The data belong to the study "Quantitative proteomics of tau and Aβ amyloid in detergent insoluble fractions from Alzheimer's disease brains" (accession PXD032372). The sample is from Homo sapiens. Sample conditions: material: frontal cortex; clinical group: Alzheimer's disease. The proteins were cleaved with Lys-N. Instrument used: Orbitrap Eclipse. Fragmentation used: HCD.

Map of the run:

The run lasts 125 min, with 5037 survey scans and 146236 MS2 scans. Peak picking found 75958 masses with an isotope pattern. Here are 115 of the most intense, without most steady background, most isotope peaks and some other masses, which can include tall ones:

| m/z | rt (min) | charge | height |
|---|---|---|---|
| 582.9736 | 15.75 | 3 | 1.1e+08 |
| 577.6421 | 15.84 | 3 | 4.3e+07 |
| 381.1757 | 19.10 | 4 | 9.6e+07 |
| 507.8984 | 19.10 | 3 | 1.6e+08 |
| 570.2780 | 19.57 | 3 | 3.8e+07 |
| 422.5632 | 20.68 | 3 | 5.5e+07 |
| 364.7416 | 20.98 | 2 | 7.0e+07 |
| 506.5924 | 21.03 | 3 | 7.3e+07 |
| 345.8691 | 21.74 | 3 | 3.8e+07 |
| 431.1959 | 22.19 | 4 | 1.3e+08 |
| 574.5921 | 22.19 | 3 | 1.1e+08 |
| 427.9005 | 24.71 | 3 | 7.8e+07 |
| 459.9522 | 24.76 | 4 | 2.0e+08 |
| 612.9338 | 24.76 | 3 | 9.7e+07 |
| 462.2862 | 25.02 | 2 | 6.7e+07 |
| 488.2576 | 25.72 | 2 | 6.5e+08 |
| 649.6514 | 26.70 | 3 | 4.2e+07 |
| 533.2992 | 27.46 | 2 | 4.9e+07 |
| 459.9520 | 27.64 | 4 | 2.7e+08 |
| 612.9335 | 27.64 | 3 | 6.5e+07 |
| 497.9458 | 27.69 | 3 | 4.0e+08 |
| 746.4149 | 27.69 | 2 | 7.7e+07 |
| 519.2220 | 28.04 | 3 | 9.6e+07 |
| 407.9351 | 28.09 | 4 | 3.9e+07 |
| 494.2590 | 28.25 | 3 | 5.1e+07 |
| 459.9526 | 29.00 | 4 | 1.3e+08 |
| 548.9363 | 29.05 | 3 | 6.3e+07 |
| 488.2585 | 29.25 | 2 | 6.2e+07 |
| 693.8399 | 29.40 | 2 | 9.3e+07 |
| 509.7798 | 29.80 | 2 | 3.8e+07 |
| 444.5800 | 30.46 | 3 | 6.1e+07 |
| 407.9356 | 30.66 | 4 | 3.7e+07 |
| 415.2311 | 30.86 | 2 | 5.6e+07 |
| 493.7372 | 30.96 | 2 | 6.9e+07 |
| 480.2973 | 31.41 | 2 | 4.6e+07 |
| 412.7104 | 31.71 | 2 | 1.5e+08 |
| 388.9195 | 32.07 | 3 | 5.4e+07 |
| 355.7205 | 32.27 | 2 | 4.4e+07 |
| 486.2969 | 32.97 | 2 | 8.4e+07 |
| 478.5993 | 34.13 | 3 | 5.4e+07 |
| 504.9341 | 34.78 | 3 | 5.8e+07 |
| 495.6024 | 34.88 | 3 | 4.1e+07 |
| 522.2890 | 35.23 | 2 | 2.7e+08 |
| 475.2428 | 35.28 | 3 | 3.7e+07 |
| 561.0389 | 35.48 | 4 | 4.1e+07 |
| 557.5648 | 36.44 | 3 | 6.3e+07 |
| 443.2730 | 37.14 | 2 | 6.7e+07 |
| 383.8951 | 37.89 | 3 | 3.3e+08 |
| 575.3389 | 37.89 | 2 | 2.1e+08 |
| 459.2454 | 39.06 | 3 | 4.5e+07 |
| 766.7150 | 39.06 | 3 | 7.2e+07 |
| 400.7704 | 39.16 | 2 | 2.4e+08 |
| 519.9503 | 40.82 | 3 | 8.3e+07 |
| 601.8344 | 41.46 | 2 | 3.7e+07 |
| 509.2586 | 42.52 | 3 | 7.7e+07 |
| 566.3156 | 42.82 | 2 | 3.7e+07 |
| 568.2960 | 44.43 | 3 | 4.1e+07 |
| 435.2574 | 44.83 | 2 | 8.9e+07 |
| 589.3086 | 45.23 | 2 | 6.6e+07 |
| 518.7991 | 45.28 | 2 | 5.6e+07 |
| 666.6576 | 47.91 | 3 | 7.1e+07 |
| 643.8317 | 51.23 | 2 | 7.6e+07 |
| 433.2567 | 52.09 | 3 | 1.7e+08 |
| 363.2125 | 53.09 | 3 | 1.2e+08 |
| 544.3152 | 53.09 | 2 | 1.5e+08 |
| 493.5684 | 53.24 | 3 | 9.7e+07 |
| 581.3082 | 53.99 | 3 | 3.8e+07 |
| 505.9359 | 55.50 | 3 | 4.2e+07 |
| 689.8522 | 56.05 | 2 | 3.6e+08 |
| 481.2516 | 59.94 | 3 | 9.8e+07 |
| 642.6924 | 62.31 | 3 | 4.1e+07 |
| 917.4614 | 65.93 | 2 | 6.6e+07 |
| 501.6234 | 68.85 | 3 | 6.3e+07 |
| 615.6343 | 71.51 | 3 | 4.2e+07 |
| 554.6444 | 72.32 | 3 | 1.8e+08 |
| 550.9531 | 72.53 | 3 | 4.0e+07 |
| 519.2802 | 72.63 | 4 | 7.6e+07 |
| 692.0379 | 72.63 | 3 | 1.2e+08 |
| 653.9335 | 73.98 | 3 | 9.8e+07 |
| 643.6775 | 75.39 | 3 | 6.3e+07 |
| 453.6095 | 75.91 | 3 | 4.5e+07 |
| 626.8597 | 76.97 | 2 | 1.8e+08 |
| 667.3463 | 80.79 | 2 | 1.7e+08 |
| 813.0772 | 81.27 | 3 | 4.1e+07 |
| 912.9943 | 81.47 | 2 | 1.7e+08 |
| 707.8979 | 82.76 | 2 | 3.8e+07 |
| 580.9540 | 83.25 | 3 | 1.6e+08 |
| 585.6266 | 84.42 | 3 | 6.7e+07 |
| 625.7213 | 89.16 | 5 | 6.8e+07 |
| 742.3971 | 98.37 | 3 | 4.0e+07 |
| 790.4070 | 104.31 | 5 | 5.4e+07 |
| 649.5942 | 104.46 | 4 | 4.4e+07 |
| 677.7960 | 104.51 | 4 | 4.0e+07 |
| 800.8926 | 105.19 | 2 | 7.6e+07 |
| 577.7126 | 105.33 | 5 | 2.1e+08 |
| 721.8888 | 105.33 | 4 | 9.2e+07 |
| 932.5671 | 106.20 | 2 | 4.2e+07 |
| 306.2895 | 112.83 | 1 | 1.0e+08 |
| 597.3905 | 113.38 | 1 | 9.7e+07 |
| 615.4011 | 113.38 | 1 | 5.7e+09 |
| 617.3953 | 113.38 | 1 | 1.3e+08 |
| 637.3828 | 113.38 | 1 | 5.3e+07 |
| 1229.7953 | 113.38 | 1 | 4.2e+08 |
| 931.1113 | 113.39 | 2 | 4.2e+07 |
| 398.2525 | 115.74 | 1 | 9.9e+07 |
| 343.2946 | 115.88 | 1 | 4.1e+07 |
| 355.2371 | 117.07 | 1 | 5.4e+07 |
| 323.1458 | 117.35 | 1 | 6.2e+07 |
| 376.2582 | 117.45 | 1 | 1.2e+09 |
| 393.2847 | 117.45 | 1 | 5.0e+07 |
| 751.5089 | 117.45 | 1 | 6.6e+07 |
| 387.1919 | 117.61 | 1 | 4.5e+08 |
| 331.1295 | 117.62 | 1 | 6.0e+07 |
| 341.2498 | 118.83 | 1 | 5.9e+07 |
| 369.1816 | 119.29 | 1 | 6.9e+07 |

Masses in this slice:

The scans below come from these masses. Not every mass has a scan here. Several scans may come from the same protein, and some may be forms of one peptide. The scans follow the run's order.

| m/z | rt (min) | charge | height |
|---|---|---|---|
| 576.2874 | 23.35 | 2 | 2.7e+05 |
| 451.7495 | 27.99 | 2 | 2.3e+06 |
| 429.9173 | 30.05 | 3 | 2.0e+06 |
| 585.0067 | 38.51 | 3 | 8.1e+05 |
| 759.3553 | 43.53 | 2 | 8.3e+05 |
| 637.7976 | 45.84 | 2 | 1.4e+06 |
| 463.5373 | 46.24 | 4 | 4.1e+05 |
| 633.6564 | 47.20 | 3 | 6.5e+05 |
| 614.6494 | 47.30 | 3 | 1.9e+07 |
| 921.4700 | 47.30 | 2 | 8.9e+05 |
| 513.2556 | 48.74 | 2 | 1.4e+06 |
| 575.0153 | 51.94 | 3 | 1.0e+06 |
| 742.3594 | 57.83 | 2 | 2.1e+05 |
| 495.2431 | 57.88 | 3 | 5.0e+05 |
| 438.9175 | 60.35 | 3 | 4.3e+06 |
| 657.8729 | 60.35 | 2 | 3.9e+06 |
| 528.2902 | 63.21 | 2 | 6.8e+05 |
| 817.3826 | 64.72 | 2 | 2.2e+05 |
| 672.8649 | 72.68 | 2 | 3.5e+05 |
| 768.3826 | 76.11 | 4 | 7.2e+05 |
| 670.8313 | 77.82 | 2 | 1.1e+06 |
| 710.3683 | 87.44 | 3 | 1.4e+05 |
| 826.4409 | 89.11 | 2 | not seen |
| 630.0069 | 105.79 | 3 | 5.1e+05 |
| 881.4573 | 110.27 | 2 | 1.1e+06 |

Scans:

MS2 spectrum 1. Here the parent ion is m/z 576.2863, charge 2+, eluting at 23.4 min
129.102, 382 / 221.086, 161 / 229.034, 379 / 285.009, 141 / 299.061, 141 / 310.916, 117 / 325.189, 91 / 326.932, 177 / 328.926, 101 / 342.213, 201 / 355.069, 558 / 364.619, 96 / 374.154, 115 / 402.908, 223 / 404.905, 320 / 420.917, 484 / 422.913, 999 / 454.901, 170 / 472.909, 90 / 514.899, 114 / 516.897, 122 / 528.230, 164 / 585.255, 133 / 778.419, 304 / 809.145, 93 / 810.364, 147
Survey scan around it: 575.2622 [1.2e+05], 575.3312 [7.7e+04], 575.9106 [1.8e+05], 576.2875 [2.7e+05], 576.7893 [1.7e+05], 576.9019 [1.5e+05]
Best candidate: KVNPQGPGPEE (confidence 90%)
Fragment assignments: 325.189 (b3-NH3); 342.213 (b3); 374.154 (y3); 528.230 (y5); 585.255 (y6); 778.419 (b8); 810.364 (y8)

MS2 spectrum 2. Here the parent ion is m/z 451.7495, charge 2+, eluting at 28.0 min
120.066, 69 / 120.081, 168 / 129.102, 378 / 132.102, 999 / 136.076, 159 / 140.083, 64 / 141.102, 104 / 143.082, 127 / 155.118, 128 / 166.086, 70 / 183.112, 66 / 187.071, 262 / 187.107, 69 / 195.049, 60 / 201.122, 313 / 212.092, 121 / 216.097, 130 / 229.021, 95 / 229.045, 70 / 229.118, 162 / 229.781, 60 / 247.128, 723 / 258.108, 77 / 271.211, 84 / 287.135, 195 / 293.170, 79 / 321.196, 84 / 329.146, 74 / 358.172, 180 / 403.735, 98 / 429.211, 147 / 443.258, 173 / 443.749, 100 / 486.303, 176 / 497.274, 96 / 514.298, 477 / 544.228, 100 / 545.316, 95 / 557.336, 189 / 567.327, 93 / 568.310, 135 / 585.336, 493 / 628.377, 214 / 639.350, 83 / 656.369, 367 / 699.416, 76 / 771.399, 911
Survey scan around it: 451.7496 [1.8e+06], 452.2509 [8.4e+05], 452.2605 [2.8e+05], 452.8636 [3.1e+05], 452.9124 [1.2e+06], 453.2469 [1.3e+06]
Best candidate: KVSQAAADL (confidence 99%)
Fragment assignments: 132.102 (y1); 143.082 (internal AA); 187.071 (internal AD); 187.107 (internal VS); 216.097 (internal SQ); 229.118 (y2-H2O); 247.128 (y2); 258.108 (internal AAD); 287.135 (internal SQA); 293.170 (b6++); 329.146 (internal AAAD); 358.172 (internal SQAA); 443.258 (b4); 486.303 (a5); 497.274 (b5-NH3); 514.298 (b5); 557.336 (a6); 567.327 (b6-H2O); 568.310 (b6-NH3); 585.336 (b6); 628.377 (a7); 639.350 (b7-NH3); 656.369 (b7); 771.399 (b8)

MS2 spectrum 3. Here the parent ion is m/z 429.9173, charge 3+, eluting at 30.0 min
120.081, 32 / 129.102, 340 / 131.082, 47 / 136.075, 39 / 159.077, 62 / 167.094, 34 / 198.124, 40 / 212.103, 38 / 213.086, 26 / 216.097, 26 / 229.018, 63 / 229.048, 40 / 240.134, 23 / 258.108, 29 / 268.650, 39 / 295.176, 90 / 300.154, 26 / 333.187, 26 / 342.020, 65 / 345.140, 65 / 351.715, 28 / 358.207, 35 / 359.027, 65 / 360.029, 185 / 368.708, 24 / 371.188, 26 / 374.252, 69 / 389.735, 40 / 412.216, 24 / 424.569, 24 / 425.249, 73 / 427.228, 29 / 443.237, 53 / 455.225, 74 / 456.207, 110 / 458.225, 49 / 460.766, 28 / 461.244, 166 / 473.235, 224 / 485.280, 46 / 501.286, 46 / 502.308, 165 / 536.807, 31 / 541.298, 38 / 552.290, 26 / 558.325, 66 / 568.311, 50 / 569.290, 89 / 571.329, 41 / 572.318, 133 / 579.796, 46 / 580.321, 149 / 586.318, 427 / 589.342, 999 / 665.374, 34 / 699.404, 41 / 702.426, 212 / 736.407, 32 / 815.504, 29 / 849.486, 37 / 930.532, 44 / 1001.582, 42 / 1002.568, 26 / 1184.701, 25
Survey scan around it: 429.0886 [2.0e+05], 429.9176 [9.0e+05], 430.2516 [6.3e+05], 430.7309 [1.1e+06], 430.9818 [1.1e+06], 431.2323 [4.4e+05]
Best candidate: KSAADLISQARK (confidence 99%)
Fragment assignments: 129.102 (y1-H2O); 131.082 (internal SA-CO); 159.077 (internal SA); 198.124 (b2-H2O); 216.097 (internal SQ); 258.108 (internal AAD); 295.176 (y5++); 300.154 (internal ADL); 345.140 (internal SAAD); 351.715 (y6++); 358.207 (b4); 371.188 (internal AADL); 374.252 (y3); 443.237 (internal SQAR); 455.225 (b5-H2O); 456.207 (b5-NH3); 473.235 (b5); 485.280 (y4-NH3); 501.286 (y9++); 502.308 (y4); 536.807 (y10++); 558.325 (a6); 568.311 (b6-H2O); 569.290 (b6-NH3); 571.329 (b11++); 572.318 (y5-NH3); 580.321 (y11++); 586.318 (b6); 589.342 (y5); 699.404 (b7); 702.426 (y6); 815.504 (y7); 930.532 (y8); 1001.582 (y9)

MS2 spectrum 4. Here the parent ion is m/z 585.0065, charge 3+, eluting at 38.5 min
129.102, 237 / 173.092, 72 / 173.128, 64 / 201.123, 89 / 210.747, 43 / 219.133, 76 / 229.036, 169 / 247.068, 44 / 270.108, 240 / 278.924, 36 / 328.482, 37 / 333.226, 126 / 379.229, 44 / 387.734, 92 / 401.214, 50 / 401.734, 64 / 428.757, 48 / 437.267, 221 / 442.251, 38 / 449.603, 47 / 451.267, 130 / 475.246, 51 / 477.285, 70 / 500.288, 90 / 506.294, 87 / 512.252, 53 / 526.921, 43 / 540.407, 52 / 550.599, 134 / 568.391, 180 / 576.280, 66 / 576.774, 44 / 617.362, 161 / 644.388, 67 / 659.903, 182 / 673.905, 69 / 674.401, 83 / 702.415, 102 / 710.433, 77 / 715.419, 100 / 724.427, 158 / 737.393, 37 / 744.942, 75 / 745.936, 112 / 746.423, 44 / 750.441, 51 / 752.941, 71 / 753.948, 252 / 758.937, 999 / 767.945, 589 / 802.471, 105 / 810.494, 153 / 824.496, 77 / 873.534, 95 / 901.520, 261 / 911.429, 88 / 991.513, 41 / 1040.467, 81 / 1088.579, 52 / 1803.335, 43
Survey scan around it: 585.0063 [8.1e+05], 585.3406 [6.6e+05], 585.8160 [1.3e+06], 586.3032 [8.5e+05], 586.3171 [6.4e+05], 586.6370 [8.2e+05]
Best candidate: KRIVAPPGGRSNITSLS (confidence 99%)
Fragment assignments: 201.123 (y2-H2O); 219.133 (y2); 333.226 (b6++); 568.391 (b5); 617.362 (b12++); 673.905 (b13++); 674.401 (b13++ isotope); 715.419 (b14-H2O++); 724.427 (b14++); 758.937 (b15-H2O++); 767.945 (b15++); 824.496 (b16++); 991.513 (y10); 1088.579 (y11)

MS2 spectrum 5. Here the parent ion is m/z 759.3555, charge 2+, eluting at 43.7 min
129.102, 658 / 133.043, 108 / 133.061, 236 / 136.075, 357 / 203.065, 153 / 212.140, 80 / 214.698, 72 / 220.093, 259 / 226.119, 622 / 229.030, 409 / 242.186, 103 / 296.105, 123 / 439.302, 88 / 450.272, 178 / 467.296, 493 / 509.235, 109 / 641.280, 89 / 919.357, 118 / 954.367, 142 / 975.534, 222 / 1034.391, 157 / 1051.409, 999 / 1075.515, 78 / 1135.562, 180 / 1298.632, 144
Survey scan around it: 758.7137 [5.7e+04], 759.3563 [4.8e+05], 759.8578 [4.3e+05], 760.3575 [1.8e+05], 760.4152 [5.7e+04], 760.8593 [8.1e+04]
Best candidate: KLPQPPEGQC[+57.0215]YSN (confidence 99%)
Fragment assignments: 133.043 (immonium C(cam)); 133.061 (y1); 136.075 (immonium Y); 203.065 (y2-NH3); 220.093 (y2); 226.119 (internal PQ); 242.186 (b2); 439.302 (a4); 450.272 (b4-NH3); 467.296 (b4); 509.235 (internal PPEGQ); 954.367 (y8); 975.534 (b9); 1034.391 (y9-NH3); 1051.409 (y9); 1135.562 (b10); 1298.632 (b11)

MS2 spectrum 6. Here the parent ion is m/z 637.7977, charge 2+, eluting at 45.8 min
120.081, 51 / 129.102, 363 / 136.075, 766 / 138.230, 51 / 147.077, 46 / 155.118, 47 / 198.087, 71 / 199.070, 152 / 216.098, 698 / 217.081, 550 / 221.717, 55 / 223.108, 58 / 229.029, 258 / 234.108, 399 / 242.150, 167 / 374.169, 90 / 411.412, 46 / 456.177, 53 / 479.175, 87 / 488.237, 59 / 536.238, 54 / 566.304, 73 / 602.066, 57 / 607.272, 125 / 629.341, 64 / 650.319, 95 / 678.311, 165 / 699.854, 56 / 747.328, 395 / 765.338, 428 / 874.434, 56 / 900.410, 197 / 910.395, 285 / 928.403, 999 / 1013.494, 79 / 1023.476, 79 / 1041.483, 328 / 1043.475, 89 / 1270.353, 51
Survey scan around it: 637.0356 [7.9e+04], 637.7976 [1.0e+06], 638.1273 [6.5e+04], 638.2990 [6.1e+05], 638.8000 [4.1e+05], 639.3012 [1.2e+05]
Best candidate: KYDEAASYIQS (confidence 99%)
Fragment assignments: 136.075 (immonium Y); 216.098 (y2-H2O); 217.081 (y2-NH3); 234.108 (y2); 242.150 (internal IQ); 374.169 (b7-H2O++); 479.175 (internal YDEA); 536.238 (b4); 607.272 (b5); 650.319 (y6-H2O); 678.311 (b6); 747.328 (b7-H2O); 765.338 (b7); 900.410 (a8); 910.395 (b8-H2O); 928.403 (b8); 1013.494 (a9); 1023.476 (b9-H2O); 1041.483 (b9)

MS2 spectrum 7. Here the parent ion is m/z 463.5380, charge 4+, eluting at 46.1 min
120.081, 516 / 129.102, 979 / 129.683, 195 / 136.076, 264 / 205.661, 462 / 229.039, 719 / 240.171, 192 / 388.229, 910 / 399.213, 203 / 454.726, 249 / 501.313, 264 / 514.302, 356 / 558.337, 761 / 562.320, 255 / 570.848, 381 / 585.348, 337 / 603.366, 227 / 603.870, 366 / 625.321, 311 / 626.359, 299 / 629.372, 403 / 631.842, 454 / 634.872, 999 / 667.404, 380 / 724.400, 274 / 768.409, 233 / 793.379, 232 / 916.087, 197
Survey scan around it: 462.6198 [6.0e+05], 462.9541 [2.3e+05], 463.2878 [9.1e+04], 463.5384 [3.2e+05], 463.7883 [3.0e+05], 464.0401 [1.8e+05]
Best candidate: KKVVQQLRLEAGLNRV (confidence 99%)
Fragment assignments: 129.102 (b2++); 240.171 (b2-NH3); 388.229 (y3); 501.313 (y4); 514.302 (y9++); 558.337 (y5); 570.848 (y10++); 603.366 (b10-NH3++); 626.359 (y11-NH3++); 629.372 (y6); 634.872 (y11++); 667.404 (b12-NH3++)

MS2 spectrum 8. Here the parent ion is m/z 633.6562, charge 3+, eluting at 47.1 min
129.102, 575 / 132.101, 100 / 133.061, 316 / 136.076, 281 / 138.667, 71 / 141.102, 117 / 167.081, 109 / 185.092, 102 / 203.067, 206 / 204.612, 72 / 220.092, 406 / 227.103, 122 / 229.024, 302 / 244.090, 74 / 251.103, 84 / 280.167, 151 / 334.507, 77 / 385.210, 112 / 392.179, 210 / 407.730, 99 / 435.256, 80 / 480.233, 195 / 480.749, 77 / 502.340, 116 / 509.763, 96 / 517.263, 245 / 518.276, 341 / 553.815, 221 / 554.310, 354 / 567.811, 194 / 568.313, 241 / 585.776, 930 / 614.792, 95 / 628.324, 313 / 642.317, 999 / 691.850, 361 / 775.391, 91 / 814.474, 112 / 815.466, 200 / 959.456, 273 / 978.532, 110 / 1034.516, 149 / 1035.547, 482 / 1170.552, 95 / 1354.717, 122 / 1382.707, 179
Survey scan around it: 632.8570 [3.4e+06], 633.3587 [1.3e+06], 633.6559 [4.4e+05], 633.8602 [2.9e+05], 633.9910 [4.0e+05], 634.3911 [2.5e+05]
Best candidate: KGASGTRED[+57.0215]PNLVPSISN (confidence 20%); or KGASGTRE[+57.0215]DPNLVPSISN (confidence 15%); or other (confidence 65%)
Fragment assignments (top candidate): 133.061 (y1); 167.081 (internal PS-H2O); 185.092 (internal PS); 203.067 (y2-NH3); 220.092 (y2); 385.210 (internal PSIS); 480.233 (b9++); 517.263 (y5); 585.776 (b11++); 642.317 (b12++); 691.850 (b13++); 775.391 (b15-NH3++); 959.456 (b9); 1170.552 (b11); 1354.717 (a13); 1382.707 (b13)

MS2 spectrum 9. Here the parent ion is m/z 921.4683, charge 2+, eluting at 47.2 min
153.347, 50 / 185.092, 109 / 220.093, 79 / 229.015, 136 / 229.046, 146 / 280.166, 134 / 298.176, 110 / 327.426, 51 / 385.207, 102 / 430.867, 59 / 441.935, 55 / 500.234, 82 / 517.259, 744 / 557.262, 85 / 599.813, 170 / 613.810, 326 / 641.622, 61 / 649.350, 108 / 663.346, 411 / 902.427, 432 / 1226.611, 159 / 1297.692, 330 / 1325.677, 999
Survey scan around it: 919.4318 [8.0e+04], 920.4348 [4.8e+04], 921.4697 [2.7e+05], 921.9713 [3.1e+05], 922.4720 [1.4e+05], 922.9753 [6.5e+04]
Best candidate: KGASGTREDPNLVPSISN (confidence 90%)
Fragment assignments: 185.092 (internal PS); 220.093 (y2); 280.166 (internal PSI-H2O); 298.176 (internal PSI); 385.207 (internal PSIS); 500.234 (y5-NH3); 517.259 (y5); 557.262 (b11++); 613.810 (b12++); 663.346 (b13++); 902.427 (b9); 1226.611 (b12); 1325.677 (b13)

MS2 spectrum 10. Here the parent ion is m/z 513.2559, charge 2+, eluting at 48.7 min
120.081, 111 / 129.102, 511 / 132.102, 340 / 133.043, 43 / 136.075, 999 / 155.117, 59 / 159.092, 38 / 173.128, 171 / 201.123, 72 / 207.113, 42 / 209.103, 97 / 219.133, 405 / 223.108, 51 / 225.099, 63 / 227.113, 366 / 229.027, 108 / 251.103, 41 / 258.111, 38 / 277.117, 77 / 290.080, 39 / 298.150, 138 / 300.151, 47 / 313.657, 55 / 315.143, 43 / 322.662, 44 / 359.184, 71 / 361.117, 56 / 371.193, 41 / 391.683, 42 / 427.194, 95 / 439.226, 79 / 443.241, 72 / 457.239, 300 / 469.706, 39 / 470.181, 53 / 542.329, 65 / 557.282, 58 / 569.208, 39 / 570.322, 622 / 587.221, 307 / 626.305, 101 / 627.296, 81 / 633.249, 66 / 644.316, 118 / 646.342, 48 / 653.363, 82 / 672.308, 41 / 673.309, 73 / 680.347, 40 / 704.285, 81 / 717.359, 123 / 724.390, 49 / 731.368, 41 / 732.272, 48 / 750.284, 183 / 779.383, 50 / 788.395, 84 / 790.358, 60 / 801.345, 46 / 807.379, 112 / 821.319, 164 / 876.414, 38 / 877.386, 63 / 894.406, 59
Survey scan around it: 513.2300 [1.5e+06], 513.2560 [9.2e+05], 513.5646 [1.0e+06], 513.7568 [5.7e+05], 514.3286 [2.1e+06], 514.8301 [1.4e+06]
Best candidate: KWQNSYSI (confidence 99%)
Fragment assignments: 132.102 (y1); 136.075 (immonium Y); 159.092 (immonium W); 201.123 (y2-H2O); 219.133 (y2); 298.150 (b2-NH3); 313.657 (b5-H2O++); 322.662 (b5++); 443.241 (b3); 557.282 (b4); 626.305 (b5-H2O); 627.296 (b5-NH3); 644.316 (b5); 779.383 (a6); 790.358 (b6-NH3); 807.379 (b6); 877.386 (b7-NH3); 894.406 (b7)

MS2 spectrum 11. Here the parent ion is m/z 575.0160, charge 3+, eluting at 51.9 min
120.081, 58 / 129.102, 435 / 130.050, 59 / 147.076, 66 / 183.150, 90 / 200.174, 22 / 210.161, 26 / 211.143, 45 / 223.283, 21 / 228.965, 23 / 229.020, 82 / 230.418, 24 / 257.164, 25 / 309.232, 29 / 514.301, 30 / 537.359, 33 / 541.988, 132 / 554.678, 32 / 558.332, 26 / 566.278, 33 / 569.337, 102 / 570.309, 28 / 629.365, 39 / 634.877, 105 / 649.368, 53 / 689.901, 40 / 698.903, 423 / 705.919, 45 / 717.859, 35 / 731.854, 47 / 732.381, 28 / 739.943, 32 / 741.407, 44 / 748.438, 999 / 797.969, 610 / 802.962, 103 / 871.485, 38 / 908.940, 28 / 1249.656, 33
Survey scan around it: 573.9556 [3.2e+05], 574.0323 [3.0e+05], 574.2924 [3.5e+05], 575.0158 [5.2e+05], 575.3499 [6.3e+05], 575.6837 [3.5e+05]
Relative to scan 7, the neutral mass is about 128.10 Da lighter. Recurring here: scan 7's y5, y6, y9++ and y11++.
Best candidate: KVVQQLRLEAGLNRV (confidence 99%)
Fragment assignments: 200.174 (a2); 210.161 (b2-H2O); 211.143 (b2-NH3); 257.164 (y2-NH3); 309.232 (b3-H2O); 514.301 (y9++); 558.332 (y5); 569.337 (parent-NH3+++); 629.365 (y6); 634.877 (y11++); 689.901 (y12-H2O++); 698.903 (y12++); 748.438 (y13++); 797.969 (y14++); 871.485 (y8)

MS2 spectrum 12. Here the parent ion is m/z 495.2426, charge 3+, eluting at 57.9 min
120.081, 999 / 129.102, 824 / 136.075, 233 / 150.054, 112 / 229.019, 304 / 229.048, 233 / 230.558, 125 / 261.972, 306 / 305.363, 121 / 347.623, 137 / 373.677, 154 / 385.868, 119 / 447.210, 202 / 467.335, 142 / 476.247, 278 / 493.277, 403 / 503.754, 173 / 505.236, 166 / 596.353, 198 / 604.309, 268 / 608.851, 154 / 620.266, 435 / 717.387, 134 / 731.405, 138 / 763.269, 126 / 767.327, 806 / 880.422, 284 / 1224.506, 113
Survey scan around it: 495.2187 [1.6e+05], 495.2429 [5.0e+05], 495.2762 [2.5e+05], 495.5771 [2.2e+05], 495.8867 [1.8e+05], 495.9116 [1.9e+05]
Best candidate: KEAFQLFDRTGDG (confidence 90%)
Fragment assignments: 120.081 (immonium F); 476.247 (b4); 505.236 (y5); 604.309 (b5); 620.266 (y6); 717.387 (b6); 767.327 (y7); 880.422 (y8)

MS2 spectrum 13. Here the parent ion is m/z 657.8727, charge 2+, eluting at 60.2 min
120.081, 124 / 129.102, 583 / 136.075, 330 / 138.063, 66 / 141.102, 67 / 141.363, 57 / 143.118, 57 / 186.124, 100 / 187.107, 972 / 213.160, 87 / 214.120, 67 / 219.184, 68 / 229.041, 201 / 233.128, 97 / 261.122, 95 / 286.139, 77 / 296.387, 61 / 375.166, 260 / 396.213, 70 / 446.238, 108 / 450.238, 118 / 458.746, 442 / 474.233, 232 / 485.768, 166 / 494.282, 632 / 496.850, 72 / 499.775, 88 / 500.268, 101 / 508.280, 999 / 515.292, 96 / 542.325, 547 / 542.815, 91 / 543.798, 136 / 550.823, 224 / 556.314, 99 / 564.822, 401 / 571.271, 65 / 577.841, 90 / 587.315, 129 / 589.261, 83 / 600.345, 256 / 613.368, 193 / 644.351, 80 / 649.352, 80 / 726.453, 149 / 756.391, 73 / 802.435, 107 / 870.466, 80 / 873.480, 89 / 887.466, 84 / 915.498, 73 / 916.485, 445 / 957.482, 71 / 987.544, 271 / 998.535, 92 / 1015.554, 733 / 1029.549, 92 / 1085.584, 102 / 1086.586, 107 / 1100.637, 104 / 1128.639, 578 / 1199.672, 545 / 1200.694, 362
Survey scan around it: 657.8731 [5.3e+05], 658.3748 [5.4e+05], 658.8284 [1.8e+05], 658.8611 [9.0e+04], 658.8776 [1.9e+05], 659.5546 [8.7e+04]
Best candidate: KKGLDPYNVLAP (confidence 99%)
Fragment assignments: 136.075 (immonium Y); 186.124 (internal KG); 187.107 (y2); 213.160 (internal VL); 214.120 (internal NV); 233.128 (internal PY-CO); 261.122 (internal PY); 286.139 (internal GLD); 375.166 (internal PYN); 450.238 (b8-NH3++); 458.746 (b8++); 474.233 (internal PYNV); 508.280 (b9++); 542.325 (b5); 556.314 (b10-NH3++); 564.822 (b10++); 587.315 (internal PYNVL); 600.345 (b11++); 756.391 (y7-NH3); 802.435 (b7); 916.485 (b8); 998.535 (b9-NH3); 1015.554 (b9); 1100.637 (a10); 1128.639 (b10); 1199.672 (b11)

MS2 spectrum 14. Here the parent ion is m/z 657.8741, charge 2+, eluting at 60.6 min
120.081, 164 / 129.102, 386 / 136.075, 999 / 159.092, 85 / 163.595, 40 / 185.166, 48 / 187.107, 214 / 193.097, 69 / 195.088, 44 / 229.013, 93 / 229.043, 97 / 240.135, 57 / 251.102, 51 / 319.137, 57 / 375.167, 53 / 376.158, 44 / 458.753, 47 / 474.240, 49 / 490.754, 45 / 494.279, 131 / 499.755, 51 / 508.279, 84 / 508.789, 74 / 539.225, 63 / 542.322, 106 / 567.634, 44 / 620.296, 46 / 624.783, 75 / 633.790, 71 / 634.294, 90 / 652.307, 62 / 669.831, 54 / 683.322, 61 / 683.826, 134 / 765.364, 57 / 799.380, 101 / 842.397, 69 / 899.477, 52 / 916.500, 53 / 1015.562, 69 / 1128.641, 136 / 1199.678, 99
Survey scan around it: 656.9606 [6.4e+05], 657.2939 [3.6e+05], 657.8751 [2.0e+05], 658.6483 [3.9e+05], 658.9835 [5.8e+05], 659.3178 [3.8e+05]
The same precursor as scan 13 and at about the same time. Shared peaks include scan 13's b5, b8, b8++, b9, b9++, b10, b11 and y2.
Best candidate: KKGLDPYNVLAP (confidence 90%)
Fragment assignments: 136.075 (immonium Y); 187.107 (y2); 375.167 (internal PYN); 458.753 (b8++); 508.279 (b9++); 542.322 (b5); 899.477 (b8-NH3); 916.500 (b8); 1015.562 (b9); 1128.641 (b10); 1199.678 (b11)

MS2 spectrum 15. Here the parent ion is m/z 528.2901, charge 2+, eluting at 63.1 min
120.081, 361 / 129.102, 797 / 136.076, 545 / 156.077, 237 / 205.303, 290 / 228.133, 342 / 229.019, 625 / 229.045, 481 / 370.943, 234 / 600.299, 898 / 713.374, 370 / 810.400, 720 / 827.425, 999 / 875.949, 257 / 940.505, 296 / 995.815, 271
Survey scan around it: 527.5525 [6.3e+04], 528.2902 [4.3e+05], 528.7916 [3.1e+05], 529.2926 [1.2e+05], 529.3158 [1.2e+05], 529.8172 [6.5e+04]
Best candidate: KDINELNLP (confidence 90%)
Fragment assignments: 228.133 (internal IN); 600.299 (b5); 713.374 (b6); 810.400 (b7-NH3); 827.425 (b7); 940.505 (b8)

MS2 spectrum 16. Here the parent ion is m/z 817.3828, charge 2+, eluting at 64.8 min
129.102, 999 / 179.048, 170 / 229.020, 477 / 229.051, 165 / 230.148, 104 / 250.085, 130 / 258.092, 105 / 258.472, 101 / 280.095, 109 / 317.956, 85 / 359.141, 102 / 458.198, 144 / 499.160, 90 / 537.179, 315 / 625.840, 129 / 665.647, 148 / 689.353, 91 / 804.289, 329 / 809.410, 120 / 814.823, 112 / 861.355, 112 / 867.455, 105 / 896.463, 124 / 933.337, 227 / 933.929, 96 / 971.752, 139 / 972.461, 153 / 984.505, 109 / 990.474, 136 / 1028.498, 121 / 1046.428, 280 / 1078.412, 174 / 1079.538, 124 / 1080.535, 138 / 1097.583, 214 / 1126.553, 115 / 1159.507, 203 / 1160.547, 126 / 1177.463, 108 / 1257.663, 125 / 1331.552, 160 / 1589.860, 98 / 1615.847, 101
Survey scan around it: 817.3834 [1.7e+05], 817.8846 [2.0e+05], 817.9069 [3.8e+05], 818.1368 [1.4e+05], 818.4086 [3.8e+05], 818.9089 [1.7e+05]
Best candidate: KEVAELEANLPC[+57.0215]TC[+57.0215] (confidence 90%)
Fragment assignments: 179.048 (y1); 230.148 (a2); 280.095 (y2); 537.179 (y4); 984.505 (b9); 1097.583 (b10)

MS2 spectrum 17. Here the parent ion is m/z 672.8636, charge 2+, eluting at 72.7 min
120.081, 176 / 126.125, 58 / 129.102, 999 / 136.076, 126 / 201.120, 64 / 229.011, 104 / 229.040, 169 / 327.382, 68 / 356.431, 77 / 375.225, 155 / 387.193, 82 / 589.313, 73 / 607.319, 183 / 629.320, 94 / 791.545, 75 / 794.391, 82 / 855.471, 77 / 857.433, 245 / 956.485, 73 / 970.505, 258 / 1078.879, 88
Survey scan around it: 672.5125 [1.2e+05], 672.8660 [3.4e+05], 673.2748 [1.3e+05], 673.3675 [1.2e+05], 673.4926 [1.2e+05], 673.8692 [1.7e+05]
Best candidate: KEELEEVIKDI (confidence 99%)
Fragment assignments: 375.225 (y3); 387.193 (b3); 607.319 (b10++); 629.320 (b5); 857.433 (b7); 970.505 (b8)

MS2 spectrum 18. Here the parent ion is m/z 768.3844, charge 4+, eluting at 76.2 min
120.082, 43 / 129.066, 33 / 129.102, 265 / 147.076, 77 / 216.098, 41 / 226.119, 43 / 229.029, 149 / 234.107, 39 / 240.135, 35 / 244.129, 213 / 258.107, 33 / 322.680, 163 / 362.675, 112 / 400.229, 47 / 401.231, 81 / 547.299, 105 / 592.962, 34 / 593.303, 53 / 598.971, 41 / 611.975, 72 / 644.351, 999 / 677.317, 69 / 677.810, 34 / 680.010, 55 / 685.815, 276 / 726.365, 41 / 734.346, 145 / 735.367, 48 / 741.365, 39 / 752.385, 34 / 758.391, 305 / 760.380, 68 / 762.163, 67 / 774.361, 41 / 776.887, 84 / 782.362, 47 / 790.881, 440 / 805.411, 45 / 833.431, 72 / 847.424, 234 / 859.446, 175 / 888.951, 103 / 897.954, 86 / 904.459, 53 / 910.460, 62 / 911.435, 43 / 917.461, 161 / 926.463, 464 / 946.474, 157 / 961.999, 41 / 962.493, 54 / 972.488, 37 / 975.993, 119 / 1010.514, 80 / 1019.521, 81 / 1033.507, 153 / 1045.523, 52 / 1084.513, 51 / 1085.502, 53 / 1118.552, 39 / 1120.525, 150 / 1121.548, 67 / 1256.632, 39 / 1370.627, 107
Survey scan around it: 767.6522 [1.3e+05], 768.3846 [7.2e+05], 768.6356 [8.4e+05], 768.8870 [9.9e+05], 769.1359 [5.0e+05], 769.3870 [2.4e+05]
Best candidate: KQFC[+57.0215]LQNAQHDPLLTGVSSSTNPFRPQ (confidence 99%)
Fragment assignments: 120.082 (immonium F); 129.066 (y1-H2O); 147.076 (y1); 216.098 (internal TN); 226.119 (y2-H2O); 240.135 (b2-NH3); 244.129 (y2); 322.680 (y5++); 400.229 (y3); 401.231 (internal PFR); 547.299 (y4); 598.971 (b15+++); 644.351 (y5); 677.317 (b11-NH3++); 680.010 (b18+++); 685.815 (b11++); 734.346 (b12++); 741.365 (y6-NH3); 758.391 (y6); 782.362 (b13-NH3++); 790.881 (b13++); 805.411 (b6); 847.424 (b14++); 859.446 (y7); 888.951 (b15-H2O++); 897.954 (b15++); 917.461 (b16-H2O++); 926.463 (b16++); 946.474 (y8); 972.488 (b8-H2O); 975.993 (b17++); 1010.514 (b18-H2O++); 1019.521 (b18++); 1033.507 (y9); 1118.552 (b9); 1120.525 (y10); 1370.627 (b11)

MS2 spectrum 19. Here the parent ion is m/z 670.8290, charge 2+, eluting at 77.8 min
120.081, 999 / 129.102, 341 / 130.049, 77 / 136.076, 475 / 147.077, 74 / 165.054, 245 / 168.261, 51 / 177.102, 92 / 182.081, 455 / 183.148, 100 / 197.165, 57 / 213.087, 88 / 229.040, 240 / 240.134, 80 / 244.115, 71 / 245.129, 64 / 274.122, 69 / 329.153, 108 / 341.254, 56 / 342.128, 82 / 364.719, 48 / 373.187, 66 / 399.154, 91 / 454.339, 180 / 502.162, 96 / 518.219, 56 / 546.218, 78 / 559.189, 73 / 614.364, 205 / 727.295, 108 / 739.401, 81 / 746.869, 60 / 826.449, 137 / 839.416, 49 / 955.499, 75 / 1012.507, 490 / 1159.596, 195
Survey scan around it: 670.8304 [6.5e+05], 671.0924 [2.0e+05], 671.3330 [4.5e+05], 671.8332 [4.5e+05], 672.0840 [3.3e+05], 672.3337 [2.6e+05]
Best candidate: KLVIC[+57.0215]PDEGFY (confidence 99%)
Fragment assignments: 120.081 (immonium F); 136.076 (immonium Y); 182.081 (y1); 213.087 (internal PD); 274.122 (internal IC[+57.0215]); 329.153 (y2); 341.254 (b3); 342.128 (internal PDE); 399.154 (internal PDEG); 454.339 (b4); 502.162 (internal C[+57.0215]PDE); 546.218 (internal PDEGF); 614.364 (b5); 727.295 (y6); 826.449 (b7); 955.499 (b8); 1012.507 (b9); 1159.596 (b10)

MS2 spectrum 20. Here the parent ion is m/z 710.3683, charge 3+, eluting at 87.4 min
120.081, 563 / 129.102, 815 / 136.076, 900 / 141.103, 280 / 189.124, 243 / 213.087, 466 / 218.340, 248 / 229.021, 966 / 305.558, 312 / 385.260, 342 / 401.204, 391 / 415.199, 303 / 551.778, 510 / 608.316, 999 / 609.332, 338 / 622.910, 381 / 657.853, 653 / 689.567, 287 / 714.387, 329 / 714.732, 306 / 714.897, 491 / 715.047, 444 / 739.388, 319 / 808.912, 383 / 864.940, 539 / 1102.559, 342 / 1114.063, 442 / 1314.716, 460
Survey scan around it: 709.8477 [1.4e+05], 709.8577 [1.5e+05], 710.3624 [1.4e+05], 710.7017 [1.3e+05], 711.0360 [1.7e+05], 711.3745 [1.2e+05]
Best candidate: KGRISVGSDSDLVIWDPDAV (confidence 90%)
Fragment assignments: 189.124 (y2); 401.204 (y4); 415.199 (internal IWD); 551.778 (b11++); 608.316 (b12++); 657.853 (b13++); 714.387 (b14++); 864.940 (b16++); 1102.559 (b11); 1314.716 (b13)

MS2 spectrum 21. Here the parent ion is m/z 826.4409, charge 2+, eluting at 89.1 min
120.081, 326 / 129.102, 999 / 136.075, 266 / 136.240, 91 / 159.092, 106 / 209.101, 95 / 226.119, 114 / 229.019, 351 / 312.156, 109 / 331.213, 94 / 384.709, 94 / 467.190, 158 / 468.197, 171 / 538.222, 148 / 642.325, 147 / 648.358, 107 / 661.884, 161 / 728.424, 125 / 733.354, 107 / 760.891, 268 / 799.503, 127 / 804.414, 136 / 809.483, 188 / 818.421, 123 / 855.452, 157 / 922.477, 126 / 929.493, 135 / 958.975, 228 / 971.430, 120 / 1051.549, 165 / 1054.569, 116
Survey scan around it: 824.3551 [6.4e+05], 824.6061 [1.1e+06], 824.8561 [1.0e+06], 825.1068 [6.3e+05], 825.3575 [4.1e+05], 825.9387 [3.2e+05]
Best candidate: no reliable match

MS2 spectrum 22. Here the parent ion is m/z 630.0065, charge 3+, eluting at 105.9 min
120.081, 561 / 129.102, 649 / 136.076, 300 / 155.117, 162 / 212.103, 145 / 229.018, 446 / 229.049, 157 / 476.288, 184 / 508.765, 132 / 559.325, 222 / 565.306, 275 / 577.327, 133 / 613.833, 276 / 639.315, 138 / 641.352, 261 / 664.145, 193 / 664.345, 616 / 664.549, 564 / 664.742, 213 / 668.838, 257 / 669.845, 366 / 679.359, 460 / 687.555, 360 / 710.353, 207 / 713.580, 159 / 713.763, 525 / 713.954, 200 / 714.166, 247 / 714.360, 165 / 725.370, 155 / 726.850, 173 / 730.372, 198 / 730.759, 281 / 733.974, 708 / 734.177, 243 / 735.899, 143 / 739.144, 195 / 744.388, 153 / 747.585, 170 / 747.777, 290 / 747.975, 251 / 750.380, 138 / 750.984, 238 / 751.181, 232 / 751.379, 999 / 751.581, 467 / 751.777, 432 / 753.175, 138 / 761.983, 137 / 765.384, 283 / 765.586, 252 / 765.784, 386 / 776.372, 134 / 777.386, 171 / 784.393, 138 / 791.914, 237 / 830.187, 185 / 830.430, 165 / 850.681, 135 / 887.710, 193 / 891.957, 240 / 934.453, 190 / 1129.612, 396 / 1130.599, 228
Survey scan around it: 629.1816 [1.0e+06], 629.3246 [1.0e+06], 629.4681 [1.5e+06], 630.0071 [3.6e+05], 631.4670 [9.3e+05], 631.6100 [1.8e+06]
Best candidate: KVLDFEHFLPMLQTVA (confidence 90%)
Fragment assignments: 120.081 (immonium F); 508.765 (b8++); 565.306 (b9++); 613.833 (b10++); 679.359 (b11++); 735.899 (b12++); 765.384 (y13-H2O++); 1129.612 (b9)

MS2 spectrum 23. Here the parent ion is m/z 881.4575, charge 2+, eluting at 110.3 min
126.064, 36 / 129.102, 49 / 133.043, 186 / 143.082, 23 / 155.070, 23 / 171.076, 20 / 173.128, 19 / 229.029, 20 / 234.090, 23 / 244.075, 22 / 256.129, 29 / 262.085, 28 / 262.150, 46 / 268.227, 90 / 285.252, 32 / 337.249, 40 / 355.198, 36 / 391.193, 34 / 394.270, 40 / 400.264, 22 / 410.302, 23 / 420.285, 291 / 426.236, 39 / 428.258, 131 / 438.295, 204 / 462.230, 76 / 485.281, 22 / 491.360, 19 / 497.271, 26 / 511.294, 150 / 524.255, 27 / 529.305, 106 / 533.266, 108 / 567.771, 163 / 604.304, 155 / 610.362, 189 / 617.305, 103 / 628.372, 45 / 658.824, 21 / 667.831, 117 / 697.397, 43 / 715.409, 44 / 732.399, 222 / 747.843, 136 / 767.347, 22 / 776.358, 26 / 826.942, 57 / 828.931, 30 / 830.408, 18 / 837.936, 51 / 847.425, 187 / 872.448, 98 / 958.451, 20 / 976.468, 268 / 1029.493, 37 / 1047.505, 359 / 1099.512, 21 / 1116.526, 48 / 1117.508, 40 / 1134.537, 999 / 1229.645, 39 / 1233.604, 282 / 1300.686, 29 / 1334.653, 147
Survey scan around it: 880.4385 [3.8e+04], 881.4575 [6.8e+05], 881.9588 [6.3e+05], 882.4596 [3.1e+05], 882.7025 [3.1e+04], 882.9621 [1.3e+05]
Best candidate: [+210.1984]-GC[+57.0215]TVSAEDKAAAERS (confidence 90%)
Fragment assignments: 133.043 (immonium C(cam)); 143.082 (internal AA); 234.090 (internal C[+57.0215]T-CO); 244.075 (internal C[+57.0215]T-H2O); 262.085 (internal C[+57.0215]T); 262.150 (y2); 268.227 (b1); 391.193 (y3); 400.264 (a2); 428.258 (b2); 462.230 (y4); 511.294 (b3-H2O); 524.255 (y10++); 529.305 (b3); 533.266 (y5); 567.771 (y11++); 604.304 (y6); 610.362 (b4-H2O); 617.305 (y12++); 628.372 (b4); 658.824 (y13-H2O++); 667.831 (y13++); 697.397 (b5-H2O); 715.409 (b5); 732.399 (y7); 747.843 (y14++); 828.931 (b14++); 847.425 (y8); 872.448 (parent-H2O++); 958.451 (y9-H2O); 976.468 (y9); 1029.493 (y10-H2O); 1047.505 (y10); 1116.526 (y11-H2O); 1117.508 (y11-NH3); 1134.537 (y11); 1229.645 (b10); 1233.604 (y12); 1300.686 (b11); 1334.653 (y13)

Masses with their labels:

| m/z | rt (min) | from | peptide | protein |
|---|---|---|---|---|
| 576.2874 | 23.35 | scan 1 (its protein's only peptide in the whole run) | KVNPQGPGPEE | GPC1 (rests on one peptide) |
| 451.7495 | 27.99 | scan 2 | KVSQAAADL | GNG5 (or a close relative) |
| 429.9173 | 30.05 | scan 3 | KSAADLISQARK | DPYSL3 |
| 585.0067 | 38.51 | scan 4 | KRIVAPPGGRSNITSLS | DPYSL3 |
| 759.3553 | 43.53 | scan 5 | KLPQPPEGQC[+57.0215]YSN | UBE2V1 |
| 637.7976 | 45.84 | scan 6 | KYDEAASYIQS | GNAI2 |
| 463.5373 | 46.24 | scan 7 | KKVVQQLRLEAGLNRV | GNG5 |
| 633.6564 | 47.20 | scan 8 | KGASGTRED[+57.0215]PNLVPSISN (only a guess) | COX5B, if the peptide is right |
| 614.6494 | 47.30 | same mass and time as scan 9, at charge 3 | KGASGTREDPNLVPSISN | COX5B |
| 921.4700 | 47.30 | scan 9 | KGASGTREDPNLVPSISN | COX5B |
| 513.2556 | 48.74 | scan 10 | KWQNSYSI | UBE2V1 (or a close relative) |
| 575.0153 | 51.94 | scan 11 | KVVQQLRLEAGLNRV | GNG5 |
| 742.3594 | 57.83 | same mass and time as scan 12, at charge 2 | KEAFQLFDRTGDG | MYL6 |
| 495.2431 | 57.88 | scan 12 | KEAFQLFDRTGDG | MYL6 |
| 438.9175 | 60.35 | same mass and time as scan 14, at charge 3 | KKGLDPYNVLAP | COX5B |
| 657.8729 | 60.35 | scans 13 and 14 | KKGLDPYNVLAP | COX5B |
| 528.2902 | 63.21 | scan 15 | KDINELNLP | UBE2M |
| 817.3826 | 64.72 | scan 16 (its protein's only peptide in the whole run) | KEVAELEANLPC[+57.0215]TC[+57.0215] | UBE2F (rests on one peptide) |
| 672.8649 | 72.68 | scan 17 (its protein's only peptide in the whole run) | KEELEEVIKDI | PSMA5 (rests on one peptide) |
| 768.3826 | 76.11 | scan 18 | KQFC[+57.0215]LQNAQHDPLLTGVSSSTNPFRPQ | GNG5 (or a close relative) |
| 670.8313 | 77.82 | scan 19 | KLVIC[+57.0215]PDEGFY | UBE2M |
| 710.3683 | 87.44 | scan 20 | KGRISVGSDSDLVIWDPDAV | DPYSL3 |
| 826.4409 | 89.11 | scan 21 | unknown | - |
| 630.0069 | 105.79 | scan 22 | KVLDFEHFLPMLQTVA | MYL6 |
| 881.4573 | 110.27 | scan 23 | [+210.1984]-GC[+57.0215]TVSAEDKAAAERS | GNAI2 |

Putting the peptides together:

- Scans 2, 7, 11 and 18: 4 peptides of Guanine nucleotide-binding protein G(I)/G(S)/G(O) subunit gamma-5 (GNG5, P63218). These scans cover residues 11-62 of its 68 residues. 2 of the peptides could also come from a close relative.
- Scans 3, 4 and 20: 3 peptides of Dihydropyrimidinase-related protein 3 (DPYSL3, Q14195). These scans cover residues 258-269, 398-417 and 554-570 of its 570 residues.
- Scans 5 and 10: 2 peptides of Ubiquitin-conjugating enzyme E2 variant 1 (UBE2V1, Q13404). These scans cover residues 110-117 and 135-147 of its 147 residues. 1 of the peptides could also come from a close relative.
- Scans 6 and 23: 2 peptides of Guanine nucleotide-binding protein G(i) subunit alpha-2 (GNAI2, P04899). These scans cover residues 2-16 and 296-306 of its 355 residues.
- Scans 9, 13 and 14: 2 peptides of Cytochrome c oxidase subunit 5B, mitochondrial (COX5B, P10606). These scans cover residues 56-85 of its 129 residues. Scan 8 may belong here too.
- Scans 12 and 22: 2 peptides of Myosin light polypeptide 6 (MYL6, P60660). These scans cover residues 13-25 and 63-78 of its 151 residues.
- Scans 15 and 19: 2 peptides of NEDD8-conjugating enzyme Ubc12 (UBE2M, P61081). These scans cover residues 36-44 and 61-71 of its 183 residues.